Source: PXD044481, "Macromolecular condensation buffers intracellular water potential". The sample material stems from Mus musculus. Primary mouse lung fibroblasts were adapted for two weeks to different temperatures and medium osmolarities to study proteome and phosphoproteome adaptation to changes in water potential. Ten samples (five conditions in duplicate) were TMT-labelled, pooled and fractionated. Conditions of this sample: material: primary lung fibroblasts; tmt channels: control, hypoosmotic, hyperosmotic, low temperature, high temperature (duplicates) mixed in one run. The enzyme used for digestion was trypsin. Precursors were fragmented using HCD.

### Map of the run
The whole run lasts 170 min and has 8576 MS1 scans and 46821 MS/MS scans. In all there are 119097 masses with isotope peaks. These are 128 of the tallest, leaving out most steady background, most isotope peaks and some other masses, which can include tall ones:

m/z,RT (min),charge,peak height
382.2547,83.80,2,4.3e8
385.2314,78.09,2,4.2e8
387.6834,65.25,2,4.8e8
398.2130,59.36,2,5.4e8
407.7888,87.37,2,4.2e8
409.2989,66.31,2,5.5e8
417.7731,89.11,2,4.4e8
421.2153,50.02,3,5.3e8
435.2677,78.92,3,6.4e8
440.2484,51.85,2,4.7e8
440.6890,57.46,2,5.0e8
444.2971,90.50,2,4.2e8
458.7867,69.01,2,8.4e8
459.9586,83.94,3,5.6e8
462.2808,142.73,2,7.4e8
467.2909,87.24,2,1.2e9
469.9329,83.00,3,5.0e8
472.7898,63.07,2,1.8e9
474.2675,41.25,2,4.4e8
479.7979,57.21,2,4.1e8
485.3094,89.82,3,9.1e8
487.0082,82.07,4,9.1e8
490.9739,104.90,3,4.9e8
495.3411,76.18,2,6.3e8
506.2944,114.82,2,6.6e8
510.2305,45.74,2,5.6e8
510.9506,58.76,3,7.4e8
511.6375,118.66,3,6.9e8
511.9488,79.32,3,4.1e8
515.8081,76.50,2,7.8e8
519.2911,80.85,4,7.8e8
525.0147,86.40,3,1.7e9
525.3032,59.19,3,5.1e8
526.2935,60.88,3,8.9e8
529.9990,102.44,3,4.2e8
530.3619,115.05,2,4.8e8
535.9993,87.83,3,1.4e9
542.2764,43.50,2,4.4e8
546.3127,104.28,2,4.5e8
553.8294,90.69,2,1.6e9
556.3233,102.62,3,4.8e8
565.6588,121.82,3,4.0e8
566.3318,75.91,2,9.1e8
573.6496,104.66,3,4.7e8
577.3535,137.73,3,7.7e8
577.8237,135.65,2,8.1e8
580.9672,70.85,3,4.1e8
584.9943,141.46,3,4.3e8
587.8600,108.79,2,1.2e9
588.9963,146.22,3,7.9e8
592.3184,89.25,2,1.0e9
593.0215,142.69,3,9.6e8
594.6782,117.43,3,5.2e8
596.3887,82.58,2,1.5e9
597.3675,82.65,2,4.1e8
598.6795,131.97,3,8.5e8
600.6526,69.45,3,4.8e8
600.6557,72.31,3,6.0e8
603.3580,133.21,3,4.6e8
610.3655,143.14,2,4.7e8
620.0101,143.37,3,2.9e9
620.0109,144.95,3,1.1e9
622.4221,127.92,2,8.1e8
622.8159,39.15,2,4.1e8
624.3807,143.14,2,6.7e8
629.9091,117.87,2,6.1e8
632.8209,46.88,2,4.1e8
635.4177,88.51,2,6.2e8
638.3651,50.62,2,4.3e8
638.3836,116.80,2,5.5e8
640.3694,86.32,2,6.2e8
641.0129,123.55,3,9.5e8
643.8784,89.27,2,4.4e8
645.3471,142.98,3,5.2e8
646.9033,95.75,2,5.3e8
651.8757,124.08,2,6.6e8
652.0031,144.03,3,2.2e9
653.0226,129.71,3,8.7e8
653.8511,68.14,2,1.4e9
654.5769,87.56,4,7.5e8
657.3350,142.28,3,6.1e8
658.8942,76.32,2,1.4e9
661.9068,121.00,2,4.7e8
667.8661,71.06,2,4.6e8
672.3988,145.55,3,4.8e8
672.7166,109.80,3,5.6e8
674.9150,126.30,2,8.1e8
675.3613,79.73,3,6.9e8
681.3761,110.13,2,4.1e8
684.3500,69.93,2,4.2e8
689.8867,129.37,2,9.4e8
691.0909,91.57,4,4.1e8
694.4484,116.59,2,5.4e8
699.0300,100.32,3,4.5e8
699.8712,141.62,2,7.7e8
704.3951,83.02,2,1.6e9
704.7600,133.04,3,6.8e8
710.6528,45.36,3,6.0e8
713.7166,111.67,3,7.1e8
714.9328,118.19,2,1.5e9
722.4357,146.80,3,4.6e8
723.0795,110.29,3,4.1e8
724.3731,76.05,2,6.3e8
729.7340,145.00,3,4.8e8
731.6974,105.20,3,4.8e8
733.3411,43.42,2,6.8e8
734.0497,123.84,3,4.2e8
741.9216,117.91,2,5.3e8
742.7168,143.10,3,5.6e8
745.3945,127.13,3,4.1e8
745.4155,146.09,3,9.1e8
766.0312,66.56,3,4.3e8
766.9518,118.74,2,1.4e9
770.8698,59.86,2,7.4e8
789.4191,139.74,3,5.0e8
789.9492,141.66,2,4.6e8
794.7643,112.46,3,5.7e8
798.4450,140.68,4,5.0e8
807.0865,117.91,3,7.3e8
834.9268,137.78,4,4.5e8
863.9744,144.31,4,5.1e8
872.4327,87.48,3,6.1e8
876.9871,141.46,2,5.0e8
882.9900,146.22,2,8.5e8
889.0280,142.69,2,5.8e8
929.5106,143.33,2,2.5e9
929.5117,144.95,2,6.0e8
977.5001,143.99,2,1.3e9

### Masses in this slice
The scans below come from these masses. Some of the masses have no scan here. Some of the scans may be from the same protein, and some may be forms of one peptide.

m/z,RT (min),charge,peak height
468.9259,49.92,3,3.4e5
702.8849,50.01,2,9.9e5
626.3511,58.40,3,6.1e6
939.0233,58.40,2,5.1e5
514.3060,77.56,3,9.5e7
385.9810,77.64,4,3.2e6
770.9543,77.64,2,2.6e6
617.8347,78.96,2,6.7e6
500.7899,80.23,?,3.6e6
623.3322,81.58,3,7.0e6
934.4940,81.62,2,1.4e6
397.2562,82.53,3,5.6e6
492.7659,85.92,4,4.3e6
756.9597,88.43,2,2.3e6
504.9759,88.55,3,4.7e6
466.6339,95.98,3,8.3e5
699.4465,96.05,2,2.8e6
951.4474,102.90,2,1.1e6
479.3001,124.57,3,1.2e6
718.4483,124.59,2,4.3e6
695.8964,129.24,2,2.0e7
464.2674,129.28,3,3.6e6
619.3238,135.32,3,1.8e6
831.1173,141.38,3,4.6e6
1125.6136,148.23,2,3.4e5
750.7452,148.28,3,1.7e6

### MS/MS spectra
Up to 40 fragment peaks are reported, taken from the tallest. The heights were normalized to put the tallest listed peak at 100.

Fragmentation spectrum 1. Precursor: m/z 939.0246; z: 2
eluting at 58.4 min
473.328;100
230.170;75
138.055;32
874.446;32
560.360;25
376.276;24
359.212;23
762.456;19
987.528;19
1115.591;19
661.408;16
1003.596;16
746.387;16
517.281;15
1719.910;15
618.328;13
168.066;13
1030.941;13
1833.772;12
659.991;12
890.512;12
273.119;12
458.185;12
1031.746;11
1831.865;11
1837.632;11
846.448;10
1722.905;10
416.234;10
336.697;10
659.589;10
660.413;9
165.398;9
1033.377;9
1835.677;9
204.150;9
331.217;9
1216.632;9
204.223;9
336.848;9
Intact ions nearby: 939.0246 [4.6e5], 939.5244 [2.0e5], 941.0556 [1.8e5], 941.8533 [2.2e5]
First choice: (+229.16)-EGTTQQLQTTSPK(+229.16)
Match confidence: confident, 99%
Protein: RNA-binding protein 26 (Rbm26, Q6NZN0)
Ion assignments:
473.328;100 = y2
230.170;75 = intact tag
138.055;32 = none
874.446;32 = b6
560.360;25 = y3
376.276;24 = y1
359.212;23 = b1
762.456;19 = y5
987.528;19 = b7
1115.591;19 = b8
661.408;16 = y4
1003.596;16 = y7
746.387;16 = b5
517.281;15 = b3
1719.910;15 = none
618.328;13 = b4
168.066;13 = none
1030.941;13 = none
1833.772;12 = none
659.991;12 = none
890.512;12 = y6
273.119;12 = none
458.185;12 = none
1031.746;11 = none
1831.865;11 = none
1837.632;11 = none
846.448;10 = a6
1722.905;10 = none
416.234;10 = b2
336.697;10 = none
659.589;10 = none
660.413;9 = none
165.398;9 = none
1033.377;9 = none
1835.677;9 = none
204.150;9 = none
331.217;9 = a1
1216.632;9 = b9
204.223;9 = none
336.848;9 = none

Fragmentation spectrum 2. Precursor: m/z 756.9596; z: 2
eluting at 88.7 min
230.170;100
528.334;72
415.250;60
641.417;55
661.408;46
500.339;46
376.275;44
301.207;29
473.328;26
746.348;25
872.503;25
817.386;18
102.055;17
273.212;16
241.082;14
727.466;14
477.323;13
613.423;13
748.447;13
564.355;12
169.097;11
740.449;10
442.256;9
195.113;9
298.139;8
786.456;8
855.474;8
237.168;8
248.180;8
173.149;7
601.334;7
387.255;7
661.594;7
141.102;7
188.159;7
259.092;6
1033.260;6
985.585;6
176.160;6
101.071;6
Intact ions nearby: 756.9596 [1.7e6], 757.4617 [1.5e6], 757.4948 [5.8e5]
First choice: (+229.16)-ANLLNPPSTK(+229.16)
Match confidence: confident, 99%
Protein: Protein VAC14 homolog (Vac14, Q80WQ2)
Ion assignments:
230.170;100 = intact tag
528.334;72 = b3
415.250;60 = b2
641.417;55 = b4
661.408;46 = y4
500.339;46 = a3
376.275;44 = y1
301.207;29 = b1
473.328;26 = none
746.348;25 = none
872.503;25 = y6
817.386;18 = none
102.055;17 = none
273.212;16 = a1
241.082;14 = none
727.466;14 = none
477.323;13 = y2
613.423;13 = a4
748.447;13 = p-NH3++
564.355;12 = y3
169.097;11 = none
740.449;10 = y5-H2O
442.256;9 = none
195.113;9 = int(PP)
298.139;8 = none
786.456;8 = none
855.474;8 = y6-NH3
237.168;8 = none
248.180;8 = none
173.149;7 = none
601.334;7 = none
387.255;7 = a2
661.594;7 = none
141.102;7 = none
188.159;7 = none
259.092;6 = none
1033.260;6 = none
985.585;6 = y7
176.160;6 = none
101.071;6 = none

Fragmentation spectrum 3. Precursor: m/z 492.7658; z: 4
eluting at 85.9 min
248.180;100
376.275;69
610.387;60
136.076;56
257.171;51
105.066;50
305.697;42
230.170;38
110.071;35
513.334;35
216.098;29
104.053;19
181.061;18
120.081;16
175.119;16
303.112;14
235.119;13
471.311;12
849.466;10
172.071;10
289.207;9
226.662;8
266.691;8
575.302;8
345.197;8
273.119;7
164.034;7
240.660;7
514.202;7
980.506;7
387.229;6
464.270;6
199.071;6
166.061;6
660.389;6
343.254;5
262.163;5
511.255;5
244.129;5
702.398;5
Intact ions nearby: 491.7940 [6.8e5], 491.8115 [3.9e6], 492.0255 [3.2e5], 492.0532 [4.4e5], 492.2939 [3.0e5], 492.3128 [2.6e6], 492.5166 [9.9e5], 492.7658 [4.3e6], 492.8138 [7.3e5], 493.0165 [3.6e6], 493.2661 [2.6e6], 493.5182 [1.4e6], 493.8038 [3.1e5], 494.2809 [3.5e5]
First choice: (+229.16)-SQFSLTNGMYPHK(+229.16)
Match confidence: probable, 90%
Protein: Large ribosomal subunit protein eL6 (Rpl6, P47911)
Ion assignments:
248.180;100 = none
376.275;69 = y1
610.387;60 = y3
136.076;56 = immonium Y
257.171;51 = y2++
105.066;50 = none
305.697;42 = y3++
230.170;38 = intact tag
110.071;35 = immonium H
513.334;35 = y2
216.098;29 = int(TN)
104.053;19 = immonium M
181.061;18 = none
120.081;16 = immonium F
175.119;16 = none
303.112;14 = int(NGM)
235.119;13 = int(PH)
471.311;12 = none
849.466;10 = none
172.071;10 = int(NG)
289.207;9 = a1
226.662;8 = none
266.691;8 = none
575.302;8 = b3-NH3
345.197;8 = none
273.119;7 = int(TNG)
164.034;7 = none
240.660;7 = none
514.202;7 = none
980.506;7 = none
387.229;6 = y4++
464.270;6 = none
199.071;6 = none
166.061;6 = none
660.389;6 = none
343.254;5 = none
262.163;5 = none
511.255;5 = none
244.129;5 = none
702.398;5 = none

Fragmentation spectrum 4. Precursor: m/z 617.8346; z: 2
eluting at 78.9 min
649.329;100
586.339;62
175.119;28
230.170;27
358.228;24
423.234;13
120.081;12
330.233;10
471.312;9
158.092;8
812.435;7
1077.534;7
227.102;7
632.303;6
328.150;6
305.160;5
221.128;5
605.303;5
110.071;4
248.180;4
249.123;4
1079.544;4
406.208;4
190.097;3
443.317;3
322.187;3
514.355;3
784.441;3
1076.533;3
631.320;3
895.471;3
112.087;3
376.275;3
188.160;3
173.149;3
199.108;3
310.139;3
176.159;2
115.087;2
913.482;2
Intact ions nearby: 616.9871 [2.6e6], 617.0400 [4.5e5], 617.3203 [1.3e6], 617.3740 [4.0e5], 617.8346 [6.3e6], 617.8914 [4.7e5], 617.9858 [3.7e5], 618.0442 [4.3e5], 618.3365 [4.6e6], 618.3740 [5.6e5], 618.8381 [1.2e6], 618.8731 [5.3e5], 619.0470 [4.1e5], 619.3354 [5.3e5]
First choice: (+229.16)-QIDPETFR
Match confidence: confident, 99%
Protein: DENN domain-containing protein 3 (Dennd3, A2RT67)
Ion assignments:
649.329;100 = y5
586.339;62 = b3
175.119;28 = y1
230.170;27 = intact tag
358.228;24 = b1
423.234;13 = y3
120.081;12 = immonium F
330.233;10 = a1
471.312;9 = b2
158.092;8 = y1-NH3
812.435;7 = b5
1077.534;7 = none
227.102;7 = int(PE)
632.303;6 = y5-NH3
328.150;6 = int(PET)
305.160;5 = y2-NH3
221.128;5 = int(TF-CO)
605.303;5 = none
110.071;4 = none
248.180;4 = none
249.123;4 = int(TF)
1079.544;4 = none
406.208;4 = y3-NH3
190.097;3 = none
443.317;3 = a2
322.187;3 = y2
514.355;3 = none
784.441;3 = a5
1076.533;3 = none
631.320;3 = y5-H2O
895.471;3 = b6-H2O
112.087;3 = immonium R-NH3
376.275;3 = none
188.160;3 = none
173.149;3 = none
199.108;3 = int(PE-CO)
310.139;3 = int(PET-H2O)
176.159;2 = none
115.087;2 = none
913.482;2 = b6

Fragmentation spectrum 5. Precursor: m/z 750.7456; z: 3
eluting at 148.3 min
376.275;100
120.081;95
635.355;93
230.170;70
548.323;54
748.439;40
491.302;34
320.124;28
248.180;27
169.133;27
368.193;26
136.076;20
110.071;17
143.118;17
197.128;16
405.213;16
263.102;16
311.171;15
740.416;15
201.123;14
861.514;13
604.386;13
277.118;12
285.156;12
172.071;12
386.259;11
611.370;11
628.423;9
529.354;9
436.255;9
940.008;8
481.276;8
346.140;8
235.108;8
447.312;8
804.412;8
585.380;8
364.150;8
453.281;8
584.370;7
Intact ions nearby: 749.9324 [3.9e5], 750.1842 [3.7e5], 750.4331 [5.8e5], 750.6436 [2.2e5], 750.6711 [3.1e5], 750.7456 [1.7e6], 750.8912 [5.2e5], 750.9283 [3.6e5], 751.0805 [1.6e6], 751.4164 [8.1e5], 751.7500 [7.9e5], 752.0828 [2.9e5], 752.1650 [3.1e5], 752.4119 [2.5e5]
First choice: FDGIFESLLPVNGLLSGDK(+229.16)
Match confidence: probable, 90%
Protein: Epidermal growth factor receptor substrate 15-like 1 (Eps15l1, Q60902)
Ion assignments:
376.275;100 = y1
120.081;95 = immonium F
635.355;93 = y4
230.170;70 = intact tag
548.323;54 = y3
748.439;40 = y5
491.302;34 = y2
320.124;28 = b3
248.180;27 = none
169.133;27 = int(PV-CO)
368.193;26 = int(PVNG)
136.076;20 = none
110.071;17 = none
143.118;17 = none
197.128;16 = int(PV)
405.213;16 = none
263.102;16 = b2
311.171;15 = int(PVN)
740.416;15 = none
201.123;14 = int(SL)
861.514;13 = none
604.386;13 = none
277.118;12 = int(FE)
285.156;12 = int(NGL)
172.071;12 = int(NG)
386.259;11 = none
611.370;11 = none
628.423;9 = none
529.354;9 = none
436.255;9 = none
940.008;8 = none
481.276;8 = int(PVNGL)
346.140;8 = int(FES-H2O)
235.108;8 = a2
447.312;8 = none
804.412;8 = none
585.380;8 = none
364.150;8 = int(FES)
453.281;8 = none
584.370;7 = none

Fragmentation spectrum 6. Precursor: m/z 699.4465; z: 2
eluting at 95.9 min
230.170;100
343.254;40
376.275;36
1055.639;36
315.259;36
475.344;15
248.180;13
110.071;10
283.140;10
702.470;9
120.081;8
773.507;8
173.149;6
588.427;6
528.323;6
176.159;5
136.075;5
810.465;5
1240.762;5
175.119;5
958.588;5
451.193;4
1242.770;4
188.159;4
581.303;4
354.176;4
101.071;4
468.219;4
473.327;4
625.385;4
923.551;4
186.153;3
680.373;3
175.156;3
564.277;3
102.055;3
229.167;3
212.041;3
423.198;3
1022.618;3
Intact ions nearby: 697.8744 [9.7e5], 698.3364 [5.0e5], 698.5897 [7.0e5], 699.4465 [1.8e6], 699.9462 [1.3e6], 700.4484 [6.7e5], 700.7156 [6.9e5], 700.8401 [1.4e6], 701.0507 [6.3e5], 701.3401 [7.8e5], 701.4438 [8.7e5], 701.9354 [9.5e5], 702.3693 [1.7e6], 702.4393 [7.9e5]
First choice: (+229.16)-LPGQANLVK(+229.16)
Match confidence: confident, 99%
Protein: Rho GTPase-activating protein 24 (Arhgap24, Q8C4V1)
Ion assignments:
230.170;100 = intact tag
343.254;40 = b1
376.275;36 = y1
1055.639;36 = y8
315.259;36 = a1
475.344;15 = y2
248.180;13 = none
110.071;10 = none
283.140;10 = int(PGQ)
702.470;9 = y4
120.081;8 = none
773.507;8 = y5
173.149;6 = none
588.427;6 = y3
528.323;6 = y8++
176.159;5 = none
136.075;5 = none
810.465;5 = b6
1240.762;5 = none
175.119;5 = none
958.588;5 = y7
451.193;4 = none
1242.770;4 = none
188.159;4 = none
581.303;4 = int(PGQANL)
354.176;4 = int(PGQA)
101.071;4 = immonium Q
468.219;4 = int(PGQAN)
473.327;4 = none
625.385;4 = b4
923.551;4 = b7
186.153;3 = none
680.373;3 = none
175.156;3 = none
564.277;3 = none
102.055;3 = none
229.167;3 = none
212.041;3 = none
423.198;3 = none
1022.618;3 = b8

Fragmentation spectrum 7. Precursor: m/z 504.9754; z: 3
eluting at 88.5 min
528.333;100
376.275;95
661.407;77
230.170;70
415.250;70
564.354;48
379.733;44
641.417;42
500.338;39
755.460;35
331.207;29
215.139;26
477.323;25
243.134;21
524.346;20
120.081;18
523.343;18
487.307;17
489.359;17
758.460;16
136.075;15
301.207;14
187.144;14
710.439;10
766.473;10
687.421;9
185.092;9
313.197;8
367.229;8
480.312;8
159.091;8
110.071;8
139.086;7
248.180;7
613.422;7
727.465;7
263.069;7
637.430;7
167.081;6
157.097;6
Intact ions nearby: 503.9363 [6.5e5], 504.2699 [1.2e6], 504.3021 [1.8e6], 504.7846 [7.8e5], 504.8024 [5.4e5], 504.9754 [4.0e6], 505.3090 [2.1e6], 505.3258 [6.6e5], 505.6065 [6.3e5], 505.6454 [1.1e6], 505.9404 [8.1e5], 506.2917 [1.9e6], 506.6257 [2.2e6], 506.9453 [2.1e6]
Same neutral mass as scan 2, at another charge and at about the same time. The peaks in common include that scan's b1, b2, b3, b4, y1, y2, y3 and y4.
First choice: (+229.16)-ANLLNPPSTK(+229.16)
Match confidence: confident, 99%
Protein: Protein VAC14 homolog (Vac14, Q80WQ2)
Ion assignments:
528.333;100 = b3
376.275;95 = y1
661.407;77 = y4
230.170;70 = intact tag
415.250;70 = b2
564.354;48 = y3
379.733;44 = y5++
641.417;42 = b4
500.338;39 = a3
755.460;35 = b5
331.207;29 = y4++
215.139;26 = none
477.323;25 = y2
243.134;21 = none
524.346;20 = none
120.081;18 = none
523.343;18 = none
487.307;17 = none
489.359;17 = none
758.460;16 = y5
136.075;15 = none
301.207;14 = b1
187.144;14 = none
710.439;10 = none
766.473;10 = none
687.421;9 = none
185.092;9 = int(PS)
313.197;8 = none
367.229;8 = none
480.312;8 = none
159.091;8 = none
110.071;8 = none
139.086;7 = none
248.180;7 = none
613.422;7 = a4
727.465;7 = a5
263.069;7 = none
637.430;7 = none
167.081;6 = int(PS-H2O)
157.097;6 = int(PS-CO)

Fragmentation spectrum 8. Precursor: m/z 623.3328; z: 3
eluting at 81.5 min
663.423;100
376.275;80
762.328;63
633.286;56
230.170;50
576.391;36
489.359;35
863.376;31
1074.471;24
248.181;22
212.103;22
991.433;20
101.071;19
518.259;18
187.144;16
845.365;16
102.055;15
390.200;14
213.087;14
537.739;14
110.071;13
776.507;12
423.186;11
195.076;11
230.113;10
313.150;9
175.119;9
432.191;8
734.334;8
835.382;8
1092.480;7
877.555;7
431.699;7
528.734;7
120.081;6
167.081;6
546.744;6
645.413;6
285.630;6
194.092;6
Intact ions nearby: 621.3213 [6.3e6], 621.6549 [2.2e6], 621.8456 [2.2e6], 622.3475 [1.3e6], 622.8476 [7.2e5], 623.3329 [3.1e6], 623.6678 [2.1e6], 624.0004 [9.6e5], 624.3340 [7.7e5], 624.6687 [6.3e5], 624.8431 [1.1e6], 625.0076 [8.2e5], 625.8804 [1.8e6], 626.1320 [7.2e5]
First choice: (+229.16)-C(+57.02)QDETQTISSLK(+229.16)
Match confidence: confident, 99%
Protein: Epidermal growth factor receptor substrate 15-like 1 (Eps15l1, Q60902)
Ion assignments:
663.423;100 = y4
376.275;80 = y1
762.328;63 = b4
633.286;56 = b3
230.170;50 = intact tag
576.391;36 = y3
489.359;35 = y2
863.376;31 = b5
1074.471;24 = b7-H2O
248.181;22 = none
212.103;22 = int(TQ-H2O)
991.433;20 = b6
101.071;19 = immonium Q
518.259;18 = b2
187.144;16 = none
845.365;16 = b5-H2O
102.055;15 = immonium E
390.200;14 = b1
213.087;14 = none
537.739;14 = none
110.071;13 = none
776.507;12 = y5
423.186;11 = none
195.076;11 = none
230.113;10 = int(TQ)
313.150;9 = none
175.119;9 = none
432.191;8 = none
734.334;8 = a4
835.382;8 = a5
1092.480;7 = b7
877.555;7 = y6
431.699;7 = none
528.734;7 = none
120.081;6 = none
167.081;6 = none
546.744;6 = none
645.413;6 = y4-H2O
285.630;6 = none
194.092;6 = none

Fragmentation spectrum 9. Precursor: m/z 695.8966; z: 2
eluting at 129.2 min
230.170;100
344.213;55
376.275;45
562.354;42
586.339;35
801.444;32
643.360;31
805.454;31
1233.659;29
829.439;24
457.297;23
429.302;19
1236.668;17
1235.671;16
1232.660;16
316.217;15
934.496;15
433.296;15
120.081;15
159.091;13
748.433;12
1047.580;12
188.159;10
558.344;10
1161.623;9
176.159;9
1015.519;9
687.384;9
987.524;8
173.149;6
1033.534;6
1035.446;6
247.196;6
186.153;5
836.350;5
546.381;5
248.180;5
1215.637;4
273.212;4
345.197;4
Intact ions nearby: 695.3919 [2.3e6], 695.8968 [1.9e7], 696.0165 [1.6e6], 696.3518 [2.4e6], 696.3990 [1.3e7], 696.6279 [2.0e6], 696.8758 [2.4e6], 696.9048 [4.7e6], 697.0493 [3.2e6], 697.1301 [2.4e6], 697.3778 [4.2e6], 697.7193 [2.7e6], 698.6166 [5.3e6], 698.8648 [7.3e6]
First choice: (+229.16)-NLEGWWK(+229.16)
Match confidence: confident, 99%
Protein: SH3 and PX domain-containing protein 2B (Sh3pxd2b, A2AAY5)
Ion assignments:
230.170;100 = intact tag
344.213;55 = b1
376.275;45 = y1
562.354;42 = y2
586.339;35 = b3
801.444;32 = a5
643.360;31 = b4
805.454;31 = y4
1233.659;29 = none
829.439;24 = b5
457.297;23 = b2
429.302;19 = a2
1236.668;17 = none
1235.671;16 = none
1232.660;16 = none
316.217;15 = a1
934.496;15 = y5
433.296;15 = none
120.081;15 = none
159.091;13 = immonium W
748.433;12 = y3
1047.580;12 = y6
188.159;10 = none
558.344;10 = a3
1161.623;9 = none
176.159;9 = none
1015.519;9 = b6
687.384;9 = p-NH3++
987.524;8 = a6
173.149;6 = none
1033.534;6 = none
1035.446;6 = none
247.196;6 = none
186.153;5 = none
836.350;5 = none
546.381;5 = none
248.180;5 = none
1215.637;4 = none
273.212;4 = none
345.197;4 = none

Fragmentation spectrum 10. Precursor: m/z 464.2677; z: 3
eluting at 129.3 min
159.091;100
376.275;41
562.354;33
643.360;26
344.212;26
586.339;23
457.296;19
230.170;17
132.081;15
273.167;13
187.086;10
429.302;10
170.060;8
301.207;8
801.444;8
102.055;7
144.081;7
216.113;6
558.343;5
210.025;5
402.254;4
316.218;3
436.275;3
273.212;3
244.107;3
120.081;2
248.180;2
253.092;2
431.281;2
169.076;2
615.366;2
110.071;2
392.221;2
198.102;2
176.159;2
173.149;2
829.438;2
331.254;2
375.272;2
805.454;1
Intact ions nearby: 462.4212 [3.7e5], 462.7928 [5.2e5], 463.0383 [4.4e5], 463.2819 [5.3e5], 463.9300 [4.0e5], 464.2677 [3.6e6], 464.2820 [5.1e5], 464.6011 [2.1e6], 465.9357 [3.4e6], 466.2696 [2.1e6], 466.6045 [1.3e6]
Same neutral mass as scan 9, in a different charge state and at about the same time. The peaks in common include scan 9's b1, b2, b3, b4, b5, y1, y2 and y4.
First choice: (+229.16)-NLEGWWK(+229.16)
Match confidence: confident, 99%
Protein: SH3 and PX domain-containing protein 2B (Sh3pxd2b, A2AAY5)
Ion assignments:
159.091;100 = immonium W
376.275;41 = y1
562.354;33 = y2
643.360;26 = b4
344.212;26 = b1
586.339;23 = b3
457.296;19 = b2
230.170;17 = intact tag
132.081;15 = none
273.167;13 = y2-NH3++
187.086;10 = none
429.302;10 = a2
170.060;8 = none
301.207;8 = none
801.444;8 = a5
102.055;7 = immonium E
144.081;7 = none
216.113;6 = int(GW-CO)
558.343;5 = a3
210.025;5 = none
402.254;4 = none
316.218;3 = a1
436.275;3 = none
273.212;3 = none
244.107;3 = int(GW)
120.081;2 = none
248.180;2 = none
253.092;2 = none
431.281;2 = none
169.076;2 = none
615.366;2 = a4
110.071;2 = none
392.221;2 = none
198.102;2 = none
176.159;2 = none
173.149;2 = none
829.438;2 = b5
331.254;2 = none
375.272;2 = none
805.454;1 = y4

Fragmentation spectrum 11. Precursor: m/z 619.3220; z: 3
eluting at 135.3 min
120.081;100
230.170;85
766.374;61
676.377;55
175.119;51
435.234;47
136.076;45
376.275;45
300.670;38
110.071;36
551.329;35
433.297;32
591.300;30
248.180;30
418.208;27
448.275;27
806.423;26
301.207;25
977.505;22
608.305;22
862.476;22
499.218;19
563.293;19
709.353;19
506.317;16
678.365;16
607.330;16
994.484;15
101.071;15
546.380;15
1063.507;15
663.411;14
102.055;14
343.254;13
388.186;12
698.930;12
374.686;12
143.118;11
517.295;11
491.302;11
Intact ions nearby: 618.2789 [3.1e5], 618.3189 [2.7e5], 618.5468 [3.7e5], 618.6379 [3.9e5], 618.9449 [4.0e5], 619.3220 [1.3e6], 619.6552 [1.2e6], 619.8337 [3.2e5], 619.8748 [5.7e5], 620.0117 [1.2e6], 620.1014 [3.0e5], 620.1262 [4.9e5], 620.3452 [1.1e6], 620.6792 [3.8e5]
First choice: (+229.16)-AFC(+57.02)TGLDSVLQPYR
Match confidence: confident, 99%
Protein: Gamma-tubulin complex component 4 (Tubgcp4, Q9D4F8)
Ion assignments:
120.081;100 = immonium F
230.170;85 = intact tag
766.374;61 = b5
676.377;55 = y5
175.119;51 = y1
435.234;47 = y3
136.076;45 = immonium Y
376.275;45 = none
300.670;38 = none
110.071;36 = none
551.329;35 = none
433.297;32 = none
591.300;30 = none
248.180;30 = none
418.208;27 = y3-NH3
448.275;27 = b2
806.423;26 = none
301.207;25 = b1
977.505;22 = y8
608.305;22 = b3
862.476;22 = y7
499.218;19 = none
563.293;19 = y4
709.353;19 = b4
506.317;16 = none
678.365;16 = none
607.330;16 = none
994.484;15 = b7
101.071;15 = immonium Q
546.380;15 = none
1063.507;15 = b8-H2O
663.411;14 = none
102.055;14 = none
343.254;13 = none
388.186;12 = none
698.930;12 = none
374.686;12 = none
143.118;11 = none
517.295;11 = none
491.302;11 = none
Likely co-fragmented peptide: (+229.16)-DYVAQFEASALGK(+229.16), 3+, precursor 619.68. Ions: y1 376.275, y2 433.297, y3 546.380, b3 607.330, b4 678.365, b5 806.423

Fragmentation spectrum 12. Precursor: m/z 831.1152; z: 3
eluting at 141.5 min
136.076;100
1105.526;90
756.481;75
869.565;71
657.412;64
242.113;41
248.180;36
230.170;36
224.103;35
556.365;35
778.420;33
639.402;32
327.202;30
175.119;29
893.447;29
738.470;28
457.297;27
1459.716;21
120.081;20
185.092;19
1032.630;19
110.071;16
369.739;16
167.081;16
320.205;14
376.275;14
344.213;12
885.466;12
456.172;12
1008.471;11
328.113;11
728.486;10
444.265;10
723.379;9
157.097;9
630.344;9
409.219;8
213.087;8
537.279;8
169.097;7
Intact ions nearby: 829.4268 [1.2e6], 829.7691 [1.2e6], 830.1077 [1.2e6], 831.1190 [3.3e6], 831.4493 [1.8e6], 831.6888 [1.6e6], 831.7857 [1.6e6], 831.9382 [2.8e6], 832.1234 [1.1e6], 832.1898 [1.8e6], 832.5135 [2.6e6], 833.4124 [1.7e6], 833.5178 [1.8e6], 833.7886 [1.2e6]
First choice: (+229.16)-NLVTVLYPSGIPDDQLQAYR
Match confidence: confident, 99%
Protein: Ufm1-specific protease 2 (Ufsp2, Q99K23)
Ion assignments:
136.076;100 = immonium Y
1105.526;90 = y9
756.481;75 = b5
869.565;71 = b6
657.412;64 = b4
242.113;41 = int(PSG)
248.180;36 = none
230.170;36 = intact tag
224.103;35 = int(PSG-H2O)
556.365;35 = b3
778.420;33 = y6
639.402;32 = b4-H2O
327.202;30 = none
175.119;29 = y1
893.447;29 = y7
738.470;28 = b5-H2O
457.297;27 = b2
1459.716;21 = y13
120.081;20 = none
185.092;19 = int(PS)
1032.630;19 = b7
110.071;16 = none
369.739;16 = none
167.081;16 = int(PS-H2O)
320.205;14 = none
376.275;14 = none
344.213;12 = b1
885.466;12 = none
456.172;12 = int(PDDQ)
1008.471;11 = y8
328.113;11 = int(PDD)
728.486;10 = a5
444.265;10 = none
723.379;9 = none
157.097;9 = int(PS-CO)
630.344;9 = none
409.219;8 = y3
213.087;8 = int(PD)
537.279;8 = y4
169.097;7 = none

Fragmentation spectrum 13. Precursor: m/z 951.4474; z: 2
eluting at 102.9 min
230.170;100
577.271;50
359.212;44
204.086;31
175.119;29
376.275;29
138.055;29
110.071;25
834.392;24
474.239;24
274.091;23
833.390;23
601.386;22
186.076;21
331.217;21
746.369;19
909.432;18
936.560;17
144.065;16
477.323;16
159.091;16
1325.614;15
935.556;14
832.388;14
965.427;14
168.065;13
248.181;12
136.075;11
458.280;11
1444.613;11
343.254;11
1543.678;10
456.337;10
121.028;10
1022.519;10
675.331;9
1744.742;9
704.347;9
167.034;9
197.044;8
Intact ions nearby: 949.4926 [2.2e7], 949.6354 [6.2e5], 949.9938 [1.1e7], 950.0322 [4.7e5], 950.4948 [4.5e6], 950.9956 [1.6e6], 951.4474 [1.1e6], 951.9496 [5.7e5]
First choice: (+229.16)-EVC(+57.02)GAYLSTDWSER
Match confidence: confident, 99%
Protein: TBC1 domain family member 24 (Tbc1d24, Q3UUG6)
Ion assignments:
230.170;100 = intact tag
577.271;50 = y4
359.212;44 = b1
204.086;31 = none
175.119;29 = y1
376.275;29 = none
138.055;29 = none
110.071;25 = none
834.392;24 = none
474.239;24 = none
274.091;23 = none
833.390;23 = none
601.386;22 = none
186.076;21 = none
331.217;21 = a1
746.369;19 = b5
909.432;18 = b6
936.560;17 = none
144.065;16 = none
477.323;16 = none
159.091;16 = immonium W
1325.614;15 = b10
935.556;14 = none
832.388;14 = none
965.427;14 = none
168.065;13 = none
248.181;12 = none
136.075;11 = immonium Y
458.280;11 = b2
1444.613;11 = y12
343.254;11 = none
1543.678;10 = y13
456.337;10 = none
121.028;10 = none
1022.519;10 = b7
675.331;9 = b4
1744.742;9 = none
704.347;9 = none
167.034;9 = none
197.044;8 = none

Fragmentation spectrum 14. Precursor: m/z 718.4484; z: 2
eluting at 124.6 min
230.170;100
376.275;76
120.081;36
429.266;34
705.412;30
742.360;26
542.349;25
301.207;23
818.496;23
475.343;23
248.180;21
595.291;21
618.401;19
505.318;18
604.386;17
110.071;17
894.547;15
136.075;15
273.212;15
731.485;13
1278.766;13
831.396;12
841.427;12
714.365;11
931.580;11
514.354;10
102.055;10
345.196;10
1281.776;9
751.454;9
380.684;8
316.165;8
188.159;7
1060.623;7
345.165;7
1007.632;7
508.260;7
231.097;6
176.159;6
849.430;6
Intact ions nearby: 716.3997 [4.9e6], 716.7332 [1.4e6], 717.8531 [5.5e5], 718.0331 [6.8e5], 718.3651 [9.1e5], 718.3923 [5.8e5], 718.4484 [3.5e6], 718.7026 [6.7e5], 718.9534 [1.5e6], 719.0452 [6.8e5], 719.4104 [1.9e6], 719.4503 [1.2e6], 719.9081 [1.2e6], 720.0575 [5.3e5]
First choice: (+229.16)-AQLYLLEK(+229.16)
Match confidence: confident, 99%
Protein: Mutated in colorectal cancers (Mcc, E9PWI3)
Ion assignments:
230.170;100 = intact tag
376.275;76 = y1
120.081;36 = none
429.266;34 = b2
705.412;30 = b4
742.360;26 = none
542.349;25 = b3
301.207;23 = b1
818.496;23 = b5
475.343;23 = none
248.180;21 = none
595.291;21 = none
618.401;19 = y3
505.318;18 = y2
604.386;17 = none
110.071;17 = none
894.547;15 = y5
136.075;15 = immonium Y
273.212;15 = a1
731.485;13 = y4
1278.766;13 = none
831.396;12 = none
841.427;12 = none
714.365;11 = none
931.580;11 = b6
514.354;10 = a3
102.055;10 = immonium E
345.196;10 = none
1281.776;9 = none
751.454;9 = none
380.684;8 = none
316.165;8 = none
188.159;7 = none
1060.623;7 = b7
345.165;7 = none
1007.632;7 = y6
508.260;7 = none
231.097;6 = none
176.159;6 = none
849.430;6 = none
Likely co-fragmented peptide: (+229.16)-DYSFVTEDNTFEVK(+229.16), 3+, precursor 718.03. Ions: y2 475.343, b2 508.260, b3 595.291, y3 604.386, b4 742.360, y4 751.454, b5 841.427

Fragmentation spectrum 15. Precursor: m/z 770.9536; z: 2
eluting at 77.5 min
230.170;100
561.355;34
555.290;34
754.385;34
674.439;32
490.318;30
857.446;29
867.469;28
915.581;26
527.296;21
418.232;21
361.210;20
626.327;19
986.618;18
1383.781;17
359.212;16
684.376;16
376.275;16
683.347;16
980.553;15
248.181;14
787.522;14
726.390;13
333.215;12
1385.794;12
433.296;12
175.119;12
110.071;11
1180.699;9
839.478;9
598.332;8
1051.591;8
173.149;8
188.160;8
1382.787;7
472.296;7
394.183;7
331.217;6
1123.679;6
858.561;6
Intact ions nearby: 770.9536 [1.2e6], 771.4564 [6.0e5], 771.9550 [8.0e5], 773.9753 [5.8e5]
First choice: (+229.16)-MGHAGAIIAGGK(+229.16)
Match confidence: confident, 99%
Protein: Succinate--CoA ligase [ADP/GDP-forming] subunit alpha, mitochondrial (Suclg1, Q9WUM5)
Ion assignments:
230.170;100 = intact tag
561.355;34 = y4
555.290;34 = b3
754.385;34 = b6
674.439;32 = y5
490.318;30 = y3
857.446;29 = none
867.469;28 = b7
915.581;26 = y8
527.296;21 = a3
418.232;21 = b2
361.210;20 = b1
626.327;19 = b4
986.618;18 = y9
1383.781;17 = none
359.212;16 = none
684.376;16 = none
376.275;16 = y1
683.347;16 = b5
980.553;15 = b8
248.181;14 = none
787.522;14 = y6
726.390;13 = a6
333.215;12 = a1
1385.794;12 = none
433.296;12 = y2
175.119;12 = none
110.071;11 = immonium H
1180.699;9 = y11
839.478;9 = a7
598.332;8 = a4
1051.591;8 = b9
173.149;8 = none
188.160;8 = none
1382.787;7 = none
472.296;7 = none
394.183;7 = none
331.217;6 = none
1123.679;6 = y10
858.561;6 = y7

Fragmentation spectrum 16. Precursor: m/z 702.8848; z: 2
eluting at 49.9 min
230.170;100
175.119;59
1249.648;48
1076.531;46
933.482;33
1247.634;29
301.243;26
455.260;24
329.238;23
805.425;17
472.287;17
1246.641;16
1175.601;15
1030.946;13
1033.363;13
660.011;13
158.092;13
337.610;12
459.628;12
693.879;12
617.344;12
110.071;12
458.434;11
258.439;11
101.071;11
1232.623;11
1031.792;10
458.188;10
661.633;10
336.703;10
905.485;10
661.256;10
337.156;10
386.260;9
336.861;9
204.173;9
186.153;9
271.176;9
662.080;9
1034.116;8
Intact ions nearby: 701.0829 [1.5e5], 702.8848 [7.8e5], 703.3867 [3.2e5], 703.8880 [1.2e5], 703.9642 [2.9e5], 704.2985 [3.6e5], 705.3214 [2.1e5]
First choice: (+229.16)-VGSGSSTQPSLR
Match confidence: confident, 99%
Protein: Protein SPT2 homolog (Spty2d1, Q68FG3)
Ion assignments:
230.170;100 = intact tag
175.119;59 = y1
1249.648;48 = none
1076.531;46 = y11
933.482;33 = b8
1247.634;29 = none
301.243;26 = a1
455.260;24 = y4-NH3
329.238;23 = b1
805.425;17 = b7
472.287;17 = y4
1246.641;16 = none
1175.601;15 = none
1030.946;13 = none
1033.363;13 = none
660.011;13 = none
158.092;13 = y1-NH3
337.610;12 = none
459.628;12 = none
693.879;12 = p-H2O++
617.344;12 = b5
110.071;12 = none
458.434;11 = none
258.439;11 = none
101.071;11 = immonium Q
1232.623;11 = none
1031.792;10 = none
458.188;10 = none
661.633;10 = none
336.703;10 = none
905.485;10 = a8
661.256;10 = none
337.156;10 = none
386.260;9 = b2
336.861;9 = none
204.173;9 = none
186.153;9 = none
271.176;9 = y2-NH3
662.080;9 = none
1034.116;8 = none

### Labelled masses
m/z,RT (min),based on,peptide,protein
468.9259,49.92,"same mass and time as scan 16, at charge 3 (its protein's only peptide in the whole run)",(+229.16)-VGSGSSTQPSLR,Spty2d1 (rests on one peptide)
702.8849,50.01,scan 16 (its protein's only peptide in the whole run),(+229.16)-VGSGSSTQPSLR,Spty2d1 (rests on one peptide)
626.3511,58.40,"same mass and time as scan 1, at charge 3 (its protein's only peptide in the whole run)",(+229.16)-EGTTQQLQTTSPK(+229.16),Rbm26 (rests on one peptide)
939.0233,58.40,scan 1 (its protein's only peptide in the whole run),(+229.16)-EGTTQQLQTTSPK(+229.16),Rbm26 (rests on one peptide)
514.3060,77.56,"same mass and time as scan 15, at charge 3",(+229.16)-MGHAGAIIAGGK(+229.16),Suclg1
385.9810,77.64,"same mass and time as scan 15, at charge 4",(+229.16)-MGHAGAIIAGGK(+229.16),Suclg1
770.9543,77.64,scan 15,(+229.16)-MGHAGAIIAGGK(+229.16),Suclg1
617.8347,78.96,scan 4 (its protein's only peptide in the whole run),(+229.16)-QIDPETFR,Dennd3 (rests on one peptide)
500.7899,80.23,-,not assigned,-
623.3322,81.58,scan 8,(+229.16)-C(+57.02)QDETQTISSLK(+229.16),Eps15l1
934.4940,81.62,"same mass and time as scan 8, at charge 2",(+229.16)-C(+57.02)QDETQTISSLK(+229.16),Eps15l1
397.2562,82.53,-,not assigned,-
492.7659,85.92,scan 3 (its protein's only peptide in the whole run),(+229.16)-SQFSLTNGMYPHK(+229.16),Rpl6 (rests on one peptide)
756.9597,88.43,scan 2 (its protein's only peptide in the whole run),(+229.16)-ANLLNPPSTK(+229.16),Vac14 (rests on one peptide)
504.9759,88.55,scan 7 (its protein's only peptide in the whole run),(+229.16)-ANLLNPPSTK(+229.16),Vac14 (rests on one peptide)
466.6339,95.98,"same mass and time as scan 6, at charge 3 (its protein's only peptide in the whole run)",(+229.16)-LPGQANLVK(+229.16),Arhgap24 (rests on one peptide)
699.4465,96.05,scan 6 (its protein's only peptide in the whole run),(+229.16)-LPGQANLVK(+229.16),Arhgap24 (rests on one peptide)
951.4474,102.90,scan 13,(+229.16)-EVC(+57.02)GAYLSTDWSER,Tbc1d24
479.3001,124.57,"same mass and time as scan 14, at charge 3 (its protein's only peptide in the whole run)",(+229.16)-AQLYLLEK(+229.16),Mcc (rests on one peptide)
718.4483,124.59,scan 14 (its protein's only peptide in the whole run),(+229.16)-AQLYLLEK(+229.16),Mcc (rests on one peptide)
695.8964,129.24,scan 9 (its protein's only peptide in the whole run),(+229.16)-NLEGWWK(+229.16),Sh3pxd2b (rests on one peptide)
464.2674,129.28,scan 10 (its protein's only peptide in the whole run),(+229.16)-NLEGWWK(+229.16),Sh3pxd2b (rests on one peptide)
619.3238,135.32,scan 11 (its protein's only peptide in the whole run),(+229.16)-AFC(+57.02)TGLDSVLQPYR,Tubgcp4 (rests on one peptide)
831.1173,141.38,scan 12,(+229.16)-NLVTVLYPSGIPDDQLQAYR,Ufsp2
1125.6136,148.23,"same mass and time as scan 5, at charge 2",FDGIFESLLPVNGLLSGDK(+229.16),Eps15l1
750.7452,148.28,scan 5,FDGIFESLLPVNGLLSGDK(+229.16),Eps15l1

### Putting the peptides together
- Scans 5 and 8: 2 peptides of Epidermal growth factor receptor substrate 15-like 1 (Eps15l1, Q60902). These scans cover residues 131-149 and 468-479 of its 907 residues.